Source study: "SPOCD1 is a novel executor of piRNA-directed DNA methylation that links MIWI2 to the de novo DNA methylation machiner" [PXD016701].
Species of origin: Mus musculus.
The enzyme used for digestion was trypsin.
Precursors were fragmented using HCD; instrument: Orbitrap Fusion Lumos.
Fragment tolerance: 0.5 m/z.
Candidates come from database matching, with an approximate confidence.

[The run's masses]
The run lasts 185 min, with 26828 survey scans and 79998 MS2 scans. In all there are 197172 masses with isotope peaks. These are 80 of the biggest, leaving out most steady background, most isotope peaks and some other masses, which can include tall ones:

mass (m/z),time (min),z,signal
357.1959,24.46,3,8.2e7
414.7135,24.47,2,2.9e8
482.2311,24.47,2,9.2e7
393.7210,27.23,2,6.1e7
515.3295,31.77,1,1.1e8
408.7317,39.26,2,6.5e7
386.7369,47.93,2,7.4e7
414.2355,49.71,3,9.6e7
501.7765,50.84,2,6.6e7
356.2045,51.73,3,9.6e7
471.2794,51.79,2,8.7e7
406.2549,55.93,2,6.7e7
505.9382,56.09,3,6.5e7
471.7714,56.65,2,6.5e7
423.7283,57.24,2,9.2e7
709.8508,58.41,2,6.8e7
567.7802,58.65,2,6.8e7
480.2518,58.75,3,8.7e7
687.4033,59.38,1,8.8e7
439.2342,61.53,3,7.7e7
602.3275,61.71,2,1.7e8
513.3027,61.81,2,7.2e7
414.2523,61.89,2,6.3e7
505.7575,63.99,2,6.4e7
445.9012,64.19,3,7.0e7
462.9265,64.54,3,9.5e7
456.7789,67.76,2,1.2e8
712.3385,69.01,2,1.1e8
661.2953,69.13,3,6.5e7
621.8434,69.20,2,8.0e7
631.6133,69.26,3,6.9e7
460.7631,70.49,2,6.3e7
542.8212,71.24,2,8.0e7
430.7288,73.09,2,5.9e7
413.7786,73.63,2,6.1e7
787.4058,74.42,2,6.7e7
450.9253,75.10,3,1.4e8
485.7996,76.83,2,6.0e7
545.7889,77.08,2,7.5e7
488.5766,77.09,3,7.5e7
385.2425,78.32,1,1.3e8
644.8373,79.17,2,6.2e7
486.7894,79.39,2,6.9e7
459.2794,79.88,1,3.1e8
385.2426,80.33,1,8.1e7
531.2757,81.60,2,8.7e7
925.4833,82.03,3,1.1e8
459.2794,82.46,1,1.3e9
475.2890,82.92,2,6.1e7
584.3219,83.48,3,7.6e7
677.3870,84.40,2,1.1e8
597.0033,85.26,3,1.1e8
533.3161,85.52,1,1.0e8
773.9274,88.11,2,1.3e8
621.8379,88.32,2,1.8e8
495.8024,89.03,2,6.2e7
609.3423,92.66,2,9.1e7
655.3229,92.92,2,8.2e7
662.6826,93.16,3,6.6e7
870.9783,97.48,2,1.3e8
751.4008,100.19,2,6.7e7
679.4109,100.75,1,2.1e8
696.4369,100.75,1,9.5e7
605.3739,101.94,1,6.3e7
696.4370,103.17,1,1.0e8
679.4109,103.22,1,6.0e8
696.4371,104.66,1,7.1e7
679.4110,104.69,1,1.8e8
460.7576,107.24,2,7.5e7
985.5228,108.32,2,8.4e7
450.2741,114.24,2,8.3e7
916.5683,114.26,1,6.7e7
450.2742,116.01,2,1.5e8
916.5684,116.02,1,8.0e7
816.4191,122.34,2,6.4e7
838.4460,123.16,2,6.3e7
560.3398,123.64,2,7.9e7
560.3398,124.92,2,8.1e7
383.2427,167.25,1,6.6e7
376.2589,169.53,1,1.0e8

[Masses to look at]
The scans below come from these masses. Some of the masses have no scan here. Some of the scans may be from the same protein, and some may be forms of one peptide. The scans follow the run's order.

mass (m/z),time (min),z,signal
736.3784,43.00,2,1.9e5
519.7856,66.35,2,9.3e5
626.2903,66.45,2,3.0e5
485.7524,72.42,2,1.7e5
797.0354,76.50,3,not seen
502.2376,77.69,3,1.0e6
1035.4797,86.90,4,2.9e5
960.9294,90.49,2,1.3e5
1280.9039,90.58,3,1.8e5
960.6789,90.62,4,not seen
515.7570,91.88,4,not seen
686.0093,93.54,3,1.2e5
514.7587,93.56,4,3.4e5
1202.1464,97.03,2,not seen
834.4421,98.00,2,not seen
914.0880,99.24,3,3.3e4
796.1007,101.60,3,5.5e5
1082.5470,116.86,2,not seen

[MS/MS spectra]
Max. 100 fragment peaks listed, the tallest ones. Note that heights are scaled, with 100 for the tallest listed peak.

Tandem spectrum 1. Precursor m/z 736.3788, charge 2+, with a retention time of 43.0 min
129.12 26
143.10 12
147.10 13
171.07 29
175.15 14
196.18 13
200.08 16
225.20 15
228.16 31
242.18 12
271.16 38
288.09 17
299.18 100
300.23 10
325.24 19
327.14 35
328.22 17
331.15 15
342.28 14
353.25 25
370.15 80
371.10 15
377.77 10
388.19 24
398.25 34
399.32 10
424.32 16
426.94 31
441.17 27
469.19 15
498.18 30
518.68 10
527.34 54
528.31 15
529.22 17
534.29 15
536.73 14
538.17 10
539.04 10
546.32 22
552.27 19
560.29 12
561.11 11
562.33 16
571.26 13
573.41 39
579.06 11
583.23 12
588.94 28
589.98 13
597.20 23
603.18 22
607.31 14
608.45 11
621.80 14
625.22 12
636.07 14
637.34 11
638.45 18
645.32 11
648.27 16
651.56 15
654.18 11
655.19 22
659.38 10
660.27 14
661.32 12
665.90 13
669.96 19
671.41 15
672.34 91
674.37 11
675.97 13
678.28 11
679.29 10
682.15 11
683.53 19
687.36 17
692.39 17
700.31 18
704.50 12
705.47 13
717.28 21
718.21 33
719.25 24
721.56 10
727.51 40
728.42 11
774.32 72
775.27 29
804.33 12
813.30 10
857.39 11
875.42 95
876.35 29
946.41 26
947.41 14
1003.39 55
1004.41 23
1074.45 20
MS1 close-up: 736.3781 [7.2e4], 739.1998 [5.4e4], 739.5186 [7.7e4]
Assignment: VAAGVAGATGGGGGTGPSK (high)
Source protein: Chromobox protein homolog 6 (Cbx6, Q9DBY5)
Fragment matches: y1-18 = 129.12, a2 = 143.10, y1 = 147.10, b2 = 171.07, b3 = 242.18, a4 = 271.16, b4 = 299.18, y3 = 331.15, y4-18 or a5 = 370.15, y4 = 388.19, b5 = 398.25, b5 iso1 = 399.32, b6 = 469.19, y6 = 546.32, y7 = 603.18, y8 = 660.27, y9-17 = 700.31, y9 = 717.28, p-18^2+ = 727.51, y10 = 774.32, y10 iso1 = 775.27, y11-18 = 857.39, y11 = 875.42, y11 iso1 = 876.35, y12 = 946.41, y12 iso1 = 947.41, y13 = 1003.39, y13 iso1 = 1004.41, y14 = 1074.45

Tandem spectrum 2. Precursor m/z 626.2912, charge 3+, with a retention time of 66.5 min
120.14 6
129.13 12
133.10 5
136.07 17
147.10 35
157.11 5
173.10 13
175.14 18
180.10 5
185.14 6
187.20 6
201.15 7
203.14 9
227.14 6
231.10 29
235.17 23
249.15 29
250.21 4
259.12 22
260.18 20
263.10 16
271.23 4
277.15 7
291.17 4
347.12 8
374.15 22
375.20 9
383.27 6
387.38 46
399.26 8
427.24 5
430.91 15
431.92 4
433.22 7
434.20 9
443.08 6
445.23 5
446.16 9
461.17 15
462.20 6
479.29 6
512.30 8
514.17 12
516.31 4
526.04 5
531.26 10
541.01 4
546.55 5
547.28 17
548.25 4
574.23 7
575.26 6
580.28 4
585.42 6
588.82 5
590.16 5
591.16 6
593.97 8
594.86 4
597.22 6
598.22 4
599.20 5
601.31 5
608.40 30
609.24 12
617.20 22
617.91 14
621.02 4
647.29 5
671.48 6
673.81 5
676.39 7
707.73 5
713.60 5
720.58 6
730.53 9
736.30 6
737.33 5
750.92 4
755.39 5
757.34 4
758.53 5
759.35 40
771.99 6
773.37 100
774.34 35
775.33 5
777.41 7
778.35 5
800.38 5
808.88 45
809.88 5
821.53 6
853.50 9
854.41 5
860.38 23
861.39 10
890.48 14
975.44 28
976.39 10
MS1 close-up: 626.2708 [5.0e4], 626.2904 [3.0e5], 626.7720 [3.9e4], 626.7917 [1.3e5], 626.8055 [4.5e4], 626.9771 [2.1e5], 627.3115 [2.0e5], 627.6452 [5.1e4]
Assignment: no confident match

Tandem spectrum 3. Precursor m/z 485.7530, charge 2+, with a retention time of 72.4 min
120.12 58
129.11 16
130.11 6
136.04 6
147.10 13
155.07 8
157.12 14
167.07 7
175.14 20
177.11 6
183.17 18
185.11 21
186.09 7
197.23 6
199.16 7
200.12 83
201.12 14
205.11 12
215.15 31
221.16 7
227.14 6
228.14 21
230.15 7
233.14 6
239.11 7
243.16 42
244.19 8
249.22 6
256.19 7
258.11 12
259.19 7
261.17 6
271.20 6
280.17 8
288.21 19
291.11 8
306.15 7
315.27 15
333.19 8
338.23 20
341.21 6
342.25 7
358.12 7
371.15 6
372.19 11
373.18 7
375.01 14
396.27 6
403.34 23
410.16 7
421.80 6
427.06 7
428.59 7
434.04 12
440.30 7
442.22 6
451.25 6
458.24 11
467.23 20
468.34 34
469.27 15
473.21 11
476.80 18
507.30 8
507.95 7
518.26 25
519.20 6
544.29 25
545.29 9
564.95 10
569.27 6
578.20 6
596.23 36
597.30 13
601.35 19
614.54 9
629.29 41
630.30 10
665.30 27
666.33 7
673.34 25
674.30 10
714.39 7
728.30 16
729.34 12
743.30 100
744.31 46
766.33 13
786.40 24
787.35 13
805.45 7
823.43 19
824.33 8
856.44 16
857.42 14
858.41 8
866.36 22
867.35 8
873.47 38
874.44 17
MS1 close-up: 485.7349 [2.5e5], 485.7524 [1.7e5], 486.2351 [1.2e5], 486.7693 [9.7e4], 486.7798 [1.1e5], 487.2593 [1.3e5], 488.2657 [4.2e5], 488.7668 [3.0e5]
Assignment: FGTFGGLGSK (medium)
Source protein: AHNAK nucleoprotein (Ahnak, E9Q616), if the peptide is right
Fragment matches: y1-18 = 129.11, y1 = 147.10, a2 = 177.11, b2 = 205.11, b3-18 = 288.21, y3 = 291.11, b3 = 306.15, p-18^2+ = 476.80, y6 = 518.26, y6 iso1 = 519.20, y7 = 665.30, y7 iso1 = 666.33, y8 = 766.33, y9-18 = 805.45, y9 = 823.43

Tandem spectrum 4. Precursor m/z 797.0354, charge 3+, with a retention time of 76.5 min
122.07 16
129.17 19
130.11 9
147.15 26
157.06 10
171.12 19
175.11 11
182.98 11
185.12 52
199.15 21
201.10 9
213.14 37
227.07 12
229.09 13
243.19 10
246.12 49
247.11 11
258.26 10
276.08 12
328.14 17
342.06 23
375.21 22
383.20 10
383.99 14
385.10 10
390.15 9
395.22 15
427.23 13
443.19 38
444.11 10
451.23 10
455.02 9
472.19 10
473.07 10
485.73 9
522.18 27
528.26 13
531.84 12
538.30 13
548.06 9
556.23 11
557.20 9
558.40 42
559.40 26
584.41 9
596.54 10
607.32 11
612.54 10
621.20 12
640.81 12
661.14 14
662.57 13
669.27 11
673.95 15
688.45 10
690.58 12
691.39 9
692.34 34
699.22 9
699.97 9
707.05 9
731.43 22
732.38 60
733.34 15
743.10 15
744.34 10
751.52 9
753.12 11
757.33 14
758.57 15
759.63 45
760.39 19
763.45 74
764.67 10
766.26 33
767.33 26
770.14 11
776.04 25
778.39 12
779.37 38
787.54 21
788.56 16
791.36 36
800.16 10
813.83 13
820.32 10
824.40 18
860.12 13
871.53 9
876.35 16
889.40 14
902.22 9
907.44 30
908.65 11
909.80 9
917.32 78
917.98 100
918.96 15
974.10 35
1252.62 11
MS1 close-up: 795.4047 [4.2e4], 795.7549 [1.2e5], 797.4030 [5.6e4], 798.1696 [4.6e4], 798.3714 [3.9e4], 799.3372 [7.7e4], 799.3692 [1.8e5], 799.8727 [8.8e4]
Assignment: TPEDIGEEQRTQELAAMEDAR (high)
Source protein: Pleckstrin homology-like domain family B member 2 (Phldb2, Q8K1N2)
Fragment matches: a2 = 171.12, y1 = 175.11, b2 = 199.15, y2 = 246.12, b3 = 328.14, b4 = 443.19, b4 iso1 = 444.11, y4-18 = 472.19, b5-18 = 538.30, b5 = 556.23, y5 = 621.20, y6 = 692.34, b13^2+ = 757.33, y13^2+ = 759.63, y7 = 763.45, p-18^3+ = 791.36, b14^2+ = 813.83, y14^2+ = 824.40, b8 = 871.53, y8 = 876.35, y16^2+ = 917.32, y17^2+ = 974.10

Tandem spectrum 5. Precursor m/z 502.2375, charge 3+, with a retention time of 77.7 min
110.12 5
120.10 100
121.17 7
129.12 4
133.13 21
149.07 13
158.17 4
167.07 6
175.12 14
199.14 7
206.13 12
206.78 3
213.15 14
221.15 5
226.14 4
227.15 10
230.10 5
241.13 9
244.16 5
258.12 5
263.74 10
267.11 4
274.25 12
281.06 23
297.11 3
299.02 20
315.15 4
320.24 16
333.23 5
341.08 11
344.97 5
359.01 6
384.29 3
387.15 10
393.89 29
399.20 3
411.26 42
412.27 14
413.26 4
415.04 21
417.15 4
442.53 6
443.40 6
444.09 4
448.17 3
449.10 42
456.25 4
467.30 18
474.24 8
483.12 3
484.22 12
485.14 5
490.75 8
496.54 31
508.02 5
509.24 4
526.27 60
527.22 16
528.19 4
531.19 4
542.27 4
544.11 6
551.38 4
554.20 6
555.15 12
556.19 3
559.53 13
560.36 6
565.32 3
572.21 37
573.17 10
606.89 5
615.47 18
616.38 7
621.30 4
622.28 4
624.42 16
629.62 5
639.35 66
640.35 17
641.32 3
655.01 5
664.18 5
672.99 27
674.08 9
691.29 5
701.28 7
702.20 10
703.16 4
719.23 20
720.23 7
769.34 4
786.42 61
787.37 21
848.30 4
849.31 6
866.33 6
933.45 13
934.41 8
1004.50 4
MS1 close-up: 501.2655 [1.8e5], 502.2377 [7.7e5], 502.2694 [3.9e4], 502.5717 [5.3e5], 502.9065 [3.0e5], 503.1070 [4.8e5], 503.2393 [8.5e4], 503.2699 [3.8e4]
Assignment: C[Carbamidomethyl]PENAFFLDHVR (high)
Source protein: Unconventional myosin-Ic (Myo1c, Q9WTI7)
Fragment matches: immonium H = 110.12, immonium F = 120.10, a1 = 133.13, y1 = 175.12, y3^2+ = 206.13, a2 = 230.10, b2 = 258.12, y4^2+ = 263.74, y2 = 274.25, y5^2+ = 320.24, b3 = 387.15, y6^2+ = 393.89, y3 = 411.26, y3 iso1 = 412.27, y11^3+ = 449.10, y7^2+ = 467.30, b4-18 = 483.12, b4-17 = 484.22, b4-17 iso1 = 485.14, p-18^3+ = 496.54, y4 = 526.27, y4 iso1 = 527.22, b5-18 = 554.20, b5-17 = 555.15, b5-17 iso1 = 556.19, b5 = 572.21, b5 iso1 = 573.17, y10-18^2+ = 615.47, y5-18 = 621.30, y10^2+ = 624.42, y5 = 639.35, y5 iso1 = 640.35, y11^2+ = 672.99, b6-18 = 701.28, b6 = 719.23, b6 iso1 = 720.23, y6 = 786.42, y6 iso1 = 787.37, b7-18 = 848.30, b7 = 866.33, y7 = 933.45, y7 iso1 = 934.41, y8 = 1004.50

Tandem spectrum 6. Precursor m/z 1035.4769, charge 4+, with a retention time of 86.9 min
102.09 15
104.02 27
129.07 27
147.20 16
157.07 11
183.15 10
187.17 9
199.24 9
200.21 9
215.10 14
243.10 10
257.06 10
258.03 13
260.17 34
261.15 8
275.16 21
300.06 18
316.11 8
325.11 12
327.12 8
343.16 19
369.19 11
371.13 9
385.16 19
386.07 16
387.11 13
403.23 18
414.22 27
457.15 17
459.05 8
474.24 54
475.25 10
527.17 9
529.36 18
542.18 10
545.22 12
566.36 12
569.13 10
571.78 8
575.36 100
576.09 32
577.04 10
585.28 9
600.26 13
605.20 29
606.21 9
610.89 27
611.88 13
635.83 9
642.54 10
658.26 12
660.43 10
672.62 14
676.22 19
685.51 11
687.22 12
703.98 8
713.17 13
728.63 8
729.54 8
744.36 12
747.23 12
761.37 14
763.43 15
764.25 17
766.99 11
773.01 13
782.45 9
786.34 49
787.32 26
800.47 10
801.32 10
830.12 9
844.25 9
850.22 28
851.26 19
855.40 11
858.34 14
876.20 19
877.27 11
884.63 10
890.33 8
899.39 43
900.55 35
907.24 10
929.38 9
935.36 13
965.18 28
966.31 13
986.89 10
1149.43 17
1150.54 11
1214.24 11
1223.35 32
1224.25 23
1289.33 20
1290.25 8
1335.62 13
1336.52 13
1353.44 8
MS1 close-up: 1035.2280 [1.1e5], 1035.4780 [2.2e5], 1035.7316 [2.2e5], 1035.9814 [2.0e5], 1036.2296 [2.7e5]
Assignment: VSKVDTGVILEEGELKDDGEDSEMQVDAPSDSSAMAQQK via the M+1 peak (low); else VSKVDTGVILEEGELKDDGEDSEMQ[Deamidated]VDAPSDSSAMAQQK (very low)
Source protein: Cleavage and polyadenylation specificity factor subunit 2 (Cpsf2, O35218), if the peptide is right
Fragment matches, taking the likeliest candidate: immonium M = 104.02, y2-18 = 257.06, y2-17 = 258.03, y2 = 275.16, b6^2+ = 316.11, y3-18 = 385.16, y3 = 403.23, b4 = 414.22, y4-17 = 457.15, y4 = 474.24, y4 iso1 = 475.25, b11^2+ = 571.78, y11^2+ = 575.36, y5 = 605.20, y5 iso1 = 606.21, b12^2+ = 635.83, y6-18 = 658.26, y6 = 676.22, b7 = 687.22, y7 = 763.43, b8 = 786.34, b8 iso1 = 787.32, y8 = 850.22, y8 iso1 = 851.26, b9 = 899.39, y11 = 1149.43, y11 iso1 = 1150.54, b23^2+ = 1223.35, y13 = 1335.62, y13 iso1 = 1336.52

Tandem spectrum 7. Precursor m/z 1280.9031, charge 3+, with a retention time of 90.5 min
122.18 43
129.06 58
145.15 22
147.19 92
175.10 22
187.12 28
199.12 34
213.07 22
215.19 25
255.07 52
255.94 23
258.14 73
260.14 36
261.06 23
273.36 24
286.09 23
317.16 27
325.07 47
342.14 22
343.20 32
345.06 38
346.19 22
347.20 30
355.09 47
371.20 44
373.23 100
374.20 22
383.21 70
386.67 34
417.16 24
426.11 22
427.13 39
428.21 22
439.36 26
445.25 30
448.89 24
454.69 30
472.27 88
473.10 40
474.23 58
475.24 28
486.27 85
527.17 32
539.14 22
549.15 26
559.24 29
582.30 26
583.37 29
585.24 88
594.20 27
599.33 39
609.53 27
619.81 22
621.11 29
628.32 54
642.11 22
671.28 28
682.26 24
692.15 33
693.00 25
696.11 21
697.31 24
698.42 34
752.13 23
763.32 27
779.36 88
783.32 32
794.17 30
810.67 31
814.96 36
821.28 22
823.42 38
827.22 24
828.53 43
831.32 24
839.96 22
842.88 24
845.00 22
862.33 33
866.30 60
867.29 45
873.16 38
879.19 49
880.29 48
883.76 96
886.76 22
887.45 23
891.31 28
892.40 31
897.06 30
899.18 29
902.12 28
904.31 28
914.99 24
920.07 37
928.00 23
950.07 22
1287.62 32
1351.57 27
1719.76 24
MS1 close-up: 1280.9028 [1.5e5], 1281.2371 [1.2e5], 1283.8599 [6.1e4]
Assignment: VDTGVILEEGELKDDGEDSEMQVDAPSDSSAM[Oxidation]AQQK via the M+1 peak (fairly high)
Source protein: Cleavage and polyadenylation specificity factor subunit 2 (Cpsf2, O35218)
Fragment matches: y1-18 = 129.06, y1 = 147.19, a2 or b4^2+ = 187.12, b2 = 215.19, b4 = 373.23, b4 iso1 = 374.20, b5 = 472.27, y4 = 474.23, y11^2+ = 583.37, b6 = 585.24, y5 = 621.11, y6 = 692.15, b7 = 698.42, y7 = 779.36, y8 = 866.30, y17^2+ = 920.07, y13 = 1351.57

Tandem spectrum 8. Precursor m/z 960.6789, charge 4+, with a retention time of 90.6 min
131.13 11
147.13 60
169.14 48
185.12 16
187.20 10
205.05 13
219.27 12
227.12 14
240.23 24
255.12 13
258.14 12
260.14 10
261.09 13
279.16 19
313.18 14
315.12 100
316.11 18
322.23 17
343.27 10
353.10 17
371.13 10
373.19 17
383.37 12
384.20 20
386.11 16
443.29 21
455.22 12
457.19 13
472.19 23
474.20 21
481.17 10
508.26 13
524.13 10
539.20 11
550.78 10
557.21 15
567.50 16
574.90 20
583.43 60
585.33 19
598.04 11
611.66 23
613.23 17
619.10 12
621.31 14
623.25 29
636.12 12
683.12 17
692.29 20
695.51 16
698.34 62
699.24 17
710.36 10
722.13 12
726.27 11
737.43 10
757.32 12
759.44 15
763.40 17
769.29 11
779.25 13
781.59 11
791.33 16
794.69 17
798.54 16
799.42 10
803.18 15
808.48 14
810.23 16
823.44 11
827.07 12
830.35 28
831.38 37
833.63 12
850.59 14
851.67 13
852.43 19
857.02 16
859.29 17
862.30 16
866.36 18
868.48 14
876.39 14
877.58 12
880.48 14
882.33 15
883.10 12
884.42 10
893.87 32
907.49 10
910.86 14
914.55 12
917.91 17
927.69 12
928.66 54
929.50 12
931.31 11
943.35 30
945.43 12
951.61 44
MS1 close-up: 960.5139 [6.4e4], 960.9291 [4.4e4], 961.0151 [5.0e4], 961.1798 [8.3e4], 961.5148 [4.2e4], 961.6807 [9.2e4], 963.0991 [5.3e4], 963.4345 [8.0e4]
Assignment: VDTGVILEEGELKDDGEDSEMQVDAPSDSSAM[Oxidation]AQQK (fairly high)
Source protein: Cleavage and polyadenylation specificity factor subunit 2 (Cpsf2, O35218)
Fragment matches: y1 = 147.13, y2-17 = 258.14, b4 = 373.19, y4-17 = 457.19, b5 = 472.19, y4 = 474.20, y11^2+ = 583.43, b6 = 585.33, y5 = 621.31, y6 = 692.29, b7 = 698.34, b7 iso1 = 699.24, y7 = 779.25, y8 = 866.36

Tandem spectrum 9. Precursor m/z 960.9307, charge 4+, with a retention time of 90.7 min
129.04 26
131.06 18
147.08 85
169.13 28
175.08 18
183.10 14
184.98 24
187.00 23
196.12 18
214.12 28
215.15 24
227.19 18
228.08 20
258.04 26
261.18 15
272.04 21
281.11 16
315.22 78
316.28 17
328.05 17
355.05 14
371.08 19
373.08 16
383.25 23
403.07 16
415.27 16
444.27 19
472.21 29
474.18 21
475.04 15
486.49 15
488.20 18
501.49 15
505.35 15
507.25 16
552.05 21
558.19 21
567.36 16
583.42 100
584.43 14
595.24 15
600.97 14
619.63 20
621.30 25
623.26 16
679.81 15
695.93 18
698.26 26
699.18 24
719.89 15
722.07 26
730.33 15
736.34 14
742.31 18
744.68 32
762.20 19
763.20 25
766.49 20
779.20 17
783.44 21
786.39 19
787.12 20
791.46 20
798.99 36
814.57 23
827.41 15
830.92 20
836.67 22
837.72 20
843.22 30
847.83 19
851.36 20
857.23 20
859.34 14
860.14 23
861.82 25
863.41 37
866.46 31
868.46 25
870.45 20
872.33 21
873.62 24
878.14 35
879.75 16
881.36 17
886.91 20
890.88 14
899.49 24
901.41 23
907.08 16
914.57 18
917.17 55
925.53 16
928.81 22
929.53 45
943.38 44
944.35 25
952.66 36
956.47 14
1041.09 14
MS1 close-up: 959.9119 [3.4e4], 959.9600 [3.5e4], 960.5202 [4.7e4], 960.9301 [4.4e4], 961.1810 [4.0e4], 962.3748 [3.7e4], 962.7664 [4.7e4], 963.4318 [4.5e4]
Assignment: VDTGVILEEGELKDDGEDSEMQVDAPSDSSAM[Oxidation]AQQK via the M+1 peak (fairly high)
Source protein: Cleavage and polyadenylation specificity factor subunit 2 (Cpsf2, O35218)
Fragment matches: y1-18 = 129.04, y1 = 147.08, b4 = 373.08, b5 = 472.21, y4 = 474.18, y11^2+ = 583.42, y5 = 621.30, b8 = 827.41, y8 = 866.46, y26^3+ = 943.38, b9 = 956.47

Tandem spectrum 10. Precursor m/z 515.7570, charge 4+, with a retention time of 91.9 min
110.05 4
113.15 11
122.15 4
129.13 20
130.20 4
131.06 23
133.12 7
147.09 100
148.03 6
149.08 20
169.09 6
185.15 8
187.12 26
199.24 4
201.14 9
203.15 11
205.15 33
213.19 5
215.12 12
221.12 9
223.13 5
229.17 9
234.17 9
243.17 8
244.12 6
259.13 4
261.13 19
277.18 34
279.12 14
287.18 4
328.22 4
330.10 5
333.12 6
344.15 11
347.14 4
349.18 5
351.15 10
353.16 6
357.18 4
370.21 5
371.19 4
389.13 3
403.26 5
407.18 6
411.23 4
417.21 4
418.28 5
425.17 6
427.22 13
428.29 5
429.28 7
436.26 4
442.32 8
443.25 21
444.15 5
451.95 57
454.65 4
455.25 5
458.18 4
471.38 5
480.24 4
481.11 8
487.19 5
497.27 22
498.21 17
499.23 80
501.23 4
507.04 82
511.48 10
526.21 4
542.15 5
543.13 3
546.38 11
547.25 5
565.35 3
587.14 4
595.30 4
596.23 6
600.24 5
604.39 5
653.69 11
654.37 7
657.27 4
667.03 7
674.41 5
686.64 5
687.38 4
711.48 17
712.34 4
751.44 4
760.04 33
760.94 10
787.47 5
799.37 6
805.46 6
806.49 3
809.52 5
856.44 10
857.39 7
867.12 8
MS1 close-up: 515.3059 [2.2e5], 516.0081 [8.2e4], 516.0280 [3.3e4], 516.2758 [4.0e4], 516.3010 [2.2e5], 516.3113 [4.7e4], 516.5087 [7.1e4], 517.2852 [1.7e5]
Assignment: VDIDVPDVDVHGPDW[Trp->Kynurenin]HLK (medium)
Source protein: AHNAK nucleoprotein (Ahnak, E9Q616), if the peptide is right
Fragment matches: immonium H = 110.05, y1-18 = 129.13, y1 = 147.09, a2 = 187.12, b2 = 215.12, b3 = 328.22, b4 = 443.25, b4 iso1 = 444.15, y8^2+ = 497.27, y13^3+ = 507.04, p-18^4+ = 511.48, y11^2+ = 653.69, y12^2+ = 711.48, y13^2+ = 760.04, y6 = 799.37, y7 = 856.44, y7 iso1 = 857.39

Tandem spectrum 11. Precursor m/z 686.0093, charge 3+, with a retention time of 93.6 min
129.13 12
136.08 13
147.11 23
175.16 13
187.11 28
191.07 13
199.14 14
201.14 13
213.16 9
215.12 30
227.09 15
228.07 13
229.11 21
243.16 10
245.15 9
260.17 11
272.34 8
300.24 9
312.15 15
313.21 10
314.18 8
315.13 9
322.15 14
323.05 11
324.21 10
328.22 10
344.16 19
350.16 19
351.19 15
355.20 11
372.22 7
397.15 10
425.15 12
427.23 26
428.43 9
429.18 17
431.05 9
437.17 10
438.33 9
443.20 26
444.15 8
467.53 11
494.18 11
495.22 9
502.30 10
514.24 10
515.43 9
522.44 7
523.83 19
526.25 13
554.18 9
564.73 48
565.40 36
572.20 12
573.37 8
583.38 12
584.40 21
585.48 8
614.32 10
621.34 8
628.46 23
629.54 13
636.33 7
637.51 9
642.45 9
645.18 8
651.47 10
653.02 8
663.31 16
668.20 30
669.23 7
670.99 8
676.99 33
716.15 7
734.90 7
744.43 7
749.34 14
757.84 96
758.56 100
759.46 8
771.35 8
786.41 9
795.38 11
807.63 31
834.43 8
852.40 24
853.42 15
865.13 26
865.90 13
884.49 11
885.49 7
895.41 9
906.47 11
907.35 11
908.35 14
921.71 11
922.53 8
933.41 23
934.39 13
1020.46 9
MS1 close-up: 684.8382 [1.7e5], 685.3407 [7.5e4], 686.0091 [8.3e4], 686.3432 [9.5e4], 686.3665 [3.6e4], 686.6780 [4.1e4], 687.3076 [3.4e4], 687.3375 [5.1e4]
Assignment: VDIDVPDVDVHGPDWHLK (high)
Source protein: AHNAK nucleoprotein (Ahnak, E9Q616)
Fragment matches: y1-18 = 129.13, y1 = 147.11, a2 = 187.11, b2 = 215.12, y2 = 260.17, a3 = 300.24, b3 = 328.22, y3 = 397.15, b4-18 = 425.15, b4 = 443.20, b4 iso1 = 444.15, y4-18 = 565.40, y4 = 583.38, b6-18 = 621.34, y13^2+ = 757.84, y6 = 795.38, y14^2+ = 807.63, y7-18 = 834.43, y7 = 852.40, y15^2+ = 865.13, y16^2+ = 921.71

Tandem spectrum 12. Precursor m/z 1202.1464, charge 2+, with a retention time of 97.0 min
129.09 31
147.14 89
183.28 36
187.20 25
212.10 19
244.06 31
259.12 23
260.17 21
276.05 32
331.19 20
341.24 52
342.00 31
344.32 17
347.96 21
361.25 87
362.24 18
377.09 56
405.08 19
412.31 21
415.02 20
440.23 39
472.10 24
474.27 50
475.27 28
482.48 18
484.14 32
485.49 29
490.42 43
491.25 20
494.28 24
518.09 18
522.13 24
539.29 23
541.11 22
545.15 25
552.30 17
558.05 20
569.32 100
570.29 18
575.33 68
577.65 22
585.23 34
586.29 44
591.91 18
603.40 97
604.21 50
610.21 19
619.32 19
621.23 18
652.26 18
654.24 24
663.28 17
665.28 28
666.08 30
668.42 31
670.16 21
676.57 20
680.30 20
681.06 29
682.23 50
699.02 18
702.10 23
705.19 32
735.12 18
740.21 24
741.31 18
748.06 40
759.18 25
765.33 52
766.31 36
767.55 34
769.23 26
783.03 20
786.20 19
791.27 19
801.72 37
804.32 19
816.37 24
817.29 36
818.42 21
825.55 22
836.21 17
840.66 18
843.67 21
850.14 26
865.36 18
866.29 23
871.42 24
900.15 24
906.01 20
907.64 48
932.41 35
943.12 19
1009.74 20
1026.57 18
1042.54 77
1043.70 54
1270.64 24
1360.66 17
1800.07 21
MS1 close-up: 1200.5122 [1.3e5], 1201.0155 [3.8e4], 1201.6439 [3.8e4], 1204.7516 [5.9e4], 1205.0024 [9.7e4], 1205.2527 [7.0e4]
Assignment: M[Oxidation]KTILSNQTVDIPENVEITLK via the M+1 peak (high)
Source protein: Large ribosomal subunit protein uL6 (Rpl9, P51410)
Fragment matches: y1-18 = 129.09, y1 = 147.14, b2-17 = 259.12, y2 = 260.17, b2 = 276.05, y3 = 361.25, y3 iso1 = 362.24, b3 = 377.09, y4 = 474.27, b4 = 490.42, a5 = 575.33, b5-17 = 586.29, y5 or b5 = 603.40, b12^2+ = 681.06, b7 = 804.32, y7 = 816.37, b8 = 932.41, y9 = 1042.54, y9 iso1 = 1043.70, y11 = 1270.64, b12 = 1360.66, y16 or b16 = 1800.07

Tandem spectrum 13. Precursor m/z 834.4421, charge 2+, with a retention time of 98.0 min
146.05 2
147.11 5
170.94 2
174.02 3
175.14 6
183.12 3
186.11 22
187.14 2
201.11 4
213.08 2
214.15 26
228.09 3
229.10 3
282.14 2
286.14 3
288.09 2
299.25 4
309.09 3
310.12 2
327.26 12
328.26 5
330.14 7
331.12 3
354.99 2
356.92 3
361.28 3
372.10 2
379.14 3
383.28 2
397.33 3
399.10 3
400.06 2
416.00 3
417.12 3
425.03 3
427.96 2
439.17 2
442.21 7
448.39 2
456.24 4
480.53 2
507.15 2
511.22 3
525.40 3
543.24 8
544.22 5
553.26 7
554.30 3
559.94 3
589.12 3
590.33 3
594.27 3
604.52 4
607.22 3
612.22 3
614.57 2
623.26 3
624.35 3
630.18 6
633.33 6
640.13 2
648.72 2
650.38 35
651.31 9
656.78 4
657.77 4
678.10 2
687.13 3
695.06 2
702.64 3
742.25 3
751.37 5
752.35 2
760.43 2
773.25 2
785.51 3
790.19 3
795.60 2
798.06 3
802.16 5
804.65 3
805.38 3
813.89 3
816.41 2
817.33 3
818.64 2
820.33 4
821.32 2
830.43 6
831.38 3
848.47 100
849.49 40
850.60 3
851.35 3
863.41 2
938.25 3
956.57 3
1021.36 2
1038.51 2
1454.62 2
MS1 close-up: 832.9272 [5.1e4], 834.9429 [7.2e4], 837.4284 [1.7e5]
Assignment: NVLDTSW[Trp->Kynurenin]PTPPPALR (fairly high)
Source protein: Unconventional myosin-Ic (Myo1c, Q9WTI7)
Fragment matches: y1 = 175.14, a2 = 186.11, b2 = 214.15, y2 = 288.09, a3 = 299.25, b3-18 = 309.09, b3 = 327.26, b4 = 442.21, y4 = 456.24, b5 = 543.24, y5 = 553.26, y5 iso1 = 554.30, b6-18 = 612.22, b6 = 630.18, y6-17 = 633.33, y6 = 650.38, y6 iso1 = 651.31, y7 = 751.37, y7 iso1 = 752.35, b7 = 820.33, b7 iso1 = 821.32, y8-18 = 830.43, y8 = 848.47, y8 iso1 = 849.49, y9 = 1038.51

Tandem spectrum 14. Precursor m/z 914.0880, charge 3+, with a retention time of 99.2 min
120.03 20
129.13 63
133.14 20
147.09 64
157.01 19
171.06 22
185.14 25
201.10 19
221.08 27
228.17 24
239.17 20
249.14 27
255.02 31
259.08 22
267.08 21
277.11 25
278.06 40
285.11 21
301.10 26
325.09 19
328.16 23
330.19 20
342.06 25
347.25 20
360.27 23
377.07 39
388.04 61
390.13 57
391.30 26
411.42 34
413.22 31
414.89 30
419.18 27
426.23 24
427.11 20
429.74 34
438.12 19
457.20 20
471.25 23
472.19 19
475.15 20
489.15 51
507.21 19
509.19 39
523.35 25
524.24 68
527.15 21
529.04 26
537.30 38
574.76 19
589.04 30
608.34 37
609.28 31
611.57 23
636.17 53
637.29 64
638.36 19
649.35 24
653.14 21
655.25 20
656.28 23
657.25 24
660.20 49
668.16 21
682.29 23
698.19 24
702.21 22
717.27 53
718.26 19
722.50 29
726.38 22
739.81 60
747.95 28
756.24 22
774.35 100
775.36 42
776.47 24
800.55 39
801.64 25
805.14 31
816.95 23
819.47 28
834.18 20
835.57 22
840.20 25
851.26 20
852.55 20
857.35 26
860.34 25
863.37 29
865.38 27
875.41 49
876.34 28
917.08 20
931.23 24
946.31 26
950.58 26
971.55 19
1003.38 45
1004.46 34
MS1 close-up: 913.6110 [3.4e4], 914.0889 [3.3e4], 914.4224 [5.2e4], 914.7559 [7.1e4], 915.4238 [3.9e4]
Compared with scan 1, the neutral mass is about 1268.50 Da heavier. The peaks in common include scan 1's y1, y4, y8, y9, y10, y11, y12 and y13.
Assignment: EFC[Carbamidomethyl]SPEDFEKVAAGVAGATGGGGGTGPSK (high)
Source protein: Chromobox protein homolog 6 (Cbx6, Q9DBY5)
Fragment matches: immonium F = 120.03, y1 = 147.09, a2 = 249.14, b2-18 = 259.08, b2 = 277.11, y4 = 388.04, y5 = 489.15, b4 = 524.24, y8 = 660.20, y9 = 717.27, y9 iso1 = 718.26, y25^3+ = 739.81, y10 = 774.35, y10 iso1 = 775.36, y20^2+ = 800.55, y11-18 = 857.35, y11 = 875.41, y11 iso1 = 876.34, y12 = 946.31, y13 = 1003.38, y13 iso1 = 1004.46

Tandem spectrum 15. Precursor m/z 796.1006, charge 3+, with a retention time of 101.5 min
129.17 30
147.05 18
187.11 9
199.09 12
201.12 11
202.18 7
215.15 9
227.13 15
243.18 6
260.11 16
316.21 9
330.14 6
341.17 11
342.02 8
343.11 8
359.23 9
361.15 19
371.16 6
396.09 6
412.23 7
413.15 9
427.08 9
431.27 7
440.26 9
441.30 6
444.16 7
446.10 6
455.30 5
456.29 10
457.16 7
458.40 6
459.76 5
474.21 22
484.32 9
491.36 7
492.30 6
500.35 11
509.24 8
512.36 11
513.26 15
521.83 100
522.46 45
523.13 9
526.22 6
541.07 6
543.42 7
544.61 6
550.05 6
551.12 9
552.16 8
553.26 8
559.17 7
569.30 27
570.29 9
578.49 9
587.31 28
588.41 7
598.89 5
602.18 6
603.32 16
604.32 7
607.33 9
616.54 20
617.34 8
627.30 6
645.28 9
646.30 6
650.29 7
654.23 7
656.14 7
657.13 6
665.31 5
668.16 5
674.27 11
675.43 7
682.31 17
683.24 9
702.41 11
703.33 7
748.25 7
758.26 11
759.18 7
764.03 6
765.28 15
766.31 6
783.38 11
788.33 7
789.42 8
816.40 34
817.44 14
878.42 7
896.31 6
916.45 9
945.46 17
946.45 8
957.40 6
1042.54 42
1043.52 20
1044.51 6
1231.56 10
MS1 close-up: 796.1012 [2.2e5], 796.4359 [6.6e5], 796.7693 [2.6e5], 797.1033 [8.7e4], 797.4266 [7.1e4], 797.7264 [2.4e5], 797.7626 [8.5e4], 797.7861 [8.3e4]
Assignment: MKTILSNQTVDIPENVEITLK (high)
Source protein: Large ribosomal subunit protein uL6 (Rpl9, P51410)
Fragment matches: y1 = 147.05, y2 or b2 = 260.11, y3 or b3 = 361.15, y4-18 or b4-18 = 456.29, b4 or y4 = 474.21, b9^2+ = 509.24, y9^2+ = 521.83, b5-18 or y10-18^2+ = 569.30, y10^2+ = 578.49, b5 = 587.31, b5 iso1 = 588.41, y5 = 603.32, y5 iso1 = 604.32, b11-18^2+ = 607.33, b11^2+ = 616.54, b6 = 674.27, y6 = 702.41, b7 = 788.33, y7 = 816.40, y7 iso1 = 817.44, b8 = 916.45, y8 = 945.46, y8 iso1 = 946.45, y9 = 1042.54, y9 iso1 = 1043.52, b11 = 1231.56

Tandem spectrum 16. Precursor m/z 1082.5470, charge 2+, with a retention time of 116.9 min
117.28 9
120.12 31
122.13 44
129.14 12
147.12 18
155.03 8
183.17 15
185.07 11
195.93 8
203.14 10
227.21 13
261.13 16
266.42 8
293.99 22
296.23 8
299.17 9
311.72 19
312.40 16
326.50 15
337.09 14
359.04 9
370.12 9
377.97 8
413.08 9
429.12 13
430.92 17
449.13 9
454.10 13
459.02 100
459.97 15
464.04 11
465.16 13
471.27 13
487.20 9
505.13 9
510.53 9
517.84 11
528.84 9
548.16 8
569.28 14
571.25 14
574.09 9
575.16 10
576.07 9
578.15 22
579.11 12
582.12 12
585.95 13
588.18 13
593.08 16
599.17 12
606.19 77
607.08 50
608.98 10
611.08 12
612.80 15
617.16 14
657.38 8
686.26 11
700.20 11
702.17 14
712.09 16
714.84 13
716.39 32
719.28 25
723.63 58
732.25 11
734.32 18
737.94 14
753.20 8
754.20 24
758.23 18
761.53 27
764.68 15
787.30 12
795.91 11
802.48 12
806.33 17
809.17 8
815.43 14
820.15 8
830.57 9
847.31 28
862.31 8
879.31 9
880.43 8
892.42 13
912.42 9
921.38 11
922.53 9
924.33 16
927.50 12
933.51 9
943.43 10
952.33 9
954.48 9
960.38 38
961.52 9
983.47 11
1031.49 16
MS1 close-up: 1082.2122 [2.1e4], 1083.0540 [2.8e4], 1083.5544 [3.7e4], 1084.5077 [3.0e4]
Assignment: [Gln->pyro-Glu]-QAEFFLSQQAALLKNDETK (high)
Source protein: Anaphase-promoting complex subunit 5 (Anapc5, Q8BTZ4)
Fragment matches: immonium F = 120.12, y1 = 147.12, a2 = 155.03, b3-18 = 293.99, b4 = 459.02, b4 iso1 = 459.97, a5 = 578.15, b5-18 or y5-18 = 588.18, y5 or b5 = 606.19, b6-17 = 702.17, b6 = 719.28, y13^2+ = 723.63, y6 = 734.32, b7 = 806.33, y7 = 847.31, y8-17 = 943.43, y8 = 960.38, y8 iso1 = 961.52, y9 = 1031.49

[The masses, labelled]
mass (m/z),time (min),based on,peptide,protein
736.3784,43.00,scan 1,VAAGVAGATGGGGGTGPSK,Cbx6
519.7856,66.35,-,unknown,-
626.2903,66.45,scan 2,unknown,-
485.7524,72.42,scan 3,FGTFGGLGSK (uncertain),"Ahnak, if the peptide is right"
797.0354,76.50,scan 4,TPEDIGEEQRTQELAAMEDAR,Phldb2
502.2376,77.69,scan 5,C[Carbamidomethyl]PENAFFLDHVR,Myo1c
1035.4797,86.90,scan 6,VSKVDTGVILEEGELKDDGEDSEMQVDAPSDSSAMAQQK via the M+1 peak (uncertain),"Cpsf2, if the peptide is right"
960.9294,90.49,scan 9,VDTGVILEEGELKDDGEDSEMQVDAPSDSSAM[Oxidation]AQQK via the M+1 peak,Cpsf2
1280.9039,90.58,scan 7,VDTGVILEEGELKDDGEDSEMQVDAPSDSSAM[Oxidation]AQQK via the M+1 peak,Cpsf2
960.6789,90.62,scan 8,VDTGVILEEGELKDDGEDSEMQVDAPSDSSAM[Oxidation]AQQK,Cpsf2
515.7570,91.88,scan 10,VDIDVPDVDVHGPDW[Trp->Kynurenin]HLK (uncertain),"Ahnak, if the peptide is right"
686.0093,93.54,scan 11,VDIDVPDVDVHGPDWHLK,Ahnak
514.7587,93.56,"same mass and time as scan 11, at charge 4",VDIDVPDVDVHGPDWHLK,Ahnak
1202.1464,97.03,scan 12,M[Oxidation]KTILSNQTVDIPENVEITLK via the M+1 peak,Rpl9
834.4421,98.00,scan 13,NVLDTSW[Trp->Kynurenin]PTPPPALR,Myo1c
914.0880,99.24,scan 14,EFC[Carbamidomethyl]SPEDFEKVAAGVAGATGGGGGTGPSK,Cbx6
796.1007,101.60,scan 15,MKTILSNQTVDIPENVEITLK,Rpl9
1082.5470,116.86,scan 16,[Gln->pyro-Glu]-QAEFFLSQQAALLKNDETK,Anapc5

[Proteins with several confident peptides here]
- Scans 1 and 14: 2 peptides of Chromobox protein homolog 6 (Cbx6, Q9DBY5). These scans cover residues 386-414 of its 414 residues.
- Scans 5 and 13: 2 peptides of Unconventional myosin-Ic (Myo1c, Q9WTI7). These scans cover residues 802-813 and 827-841 of its 1063 residues.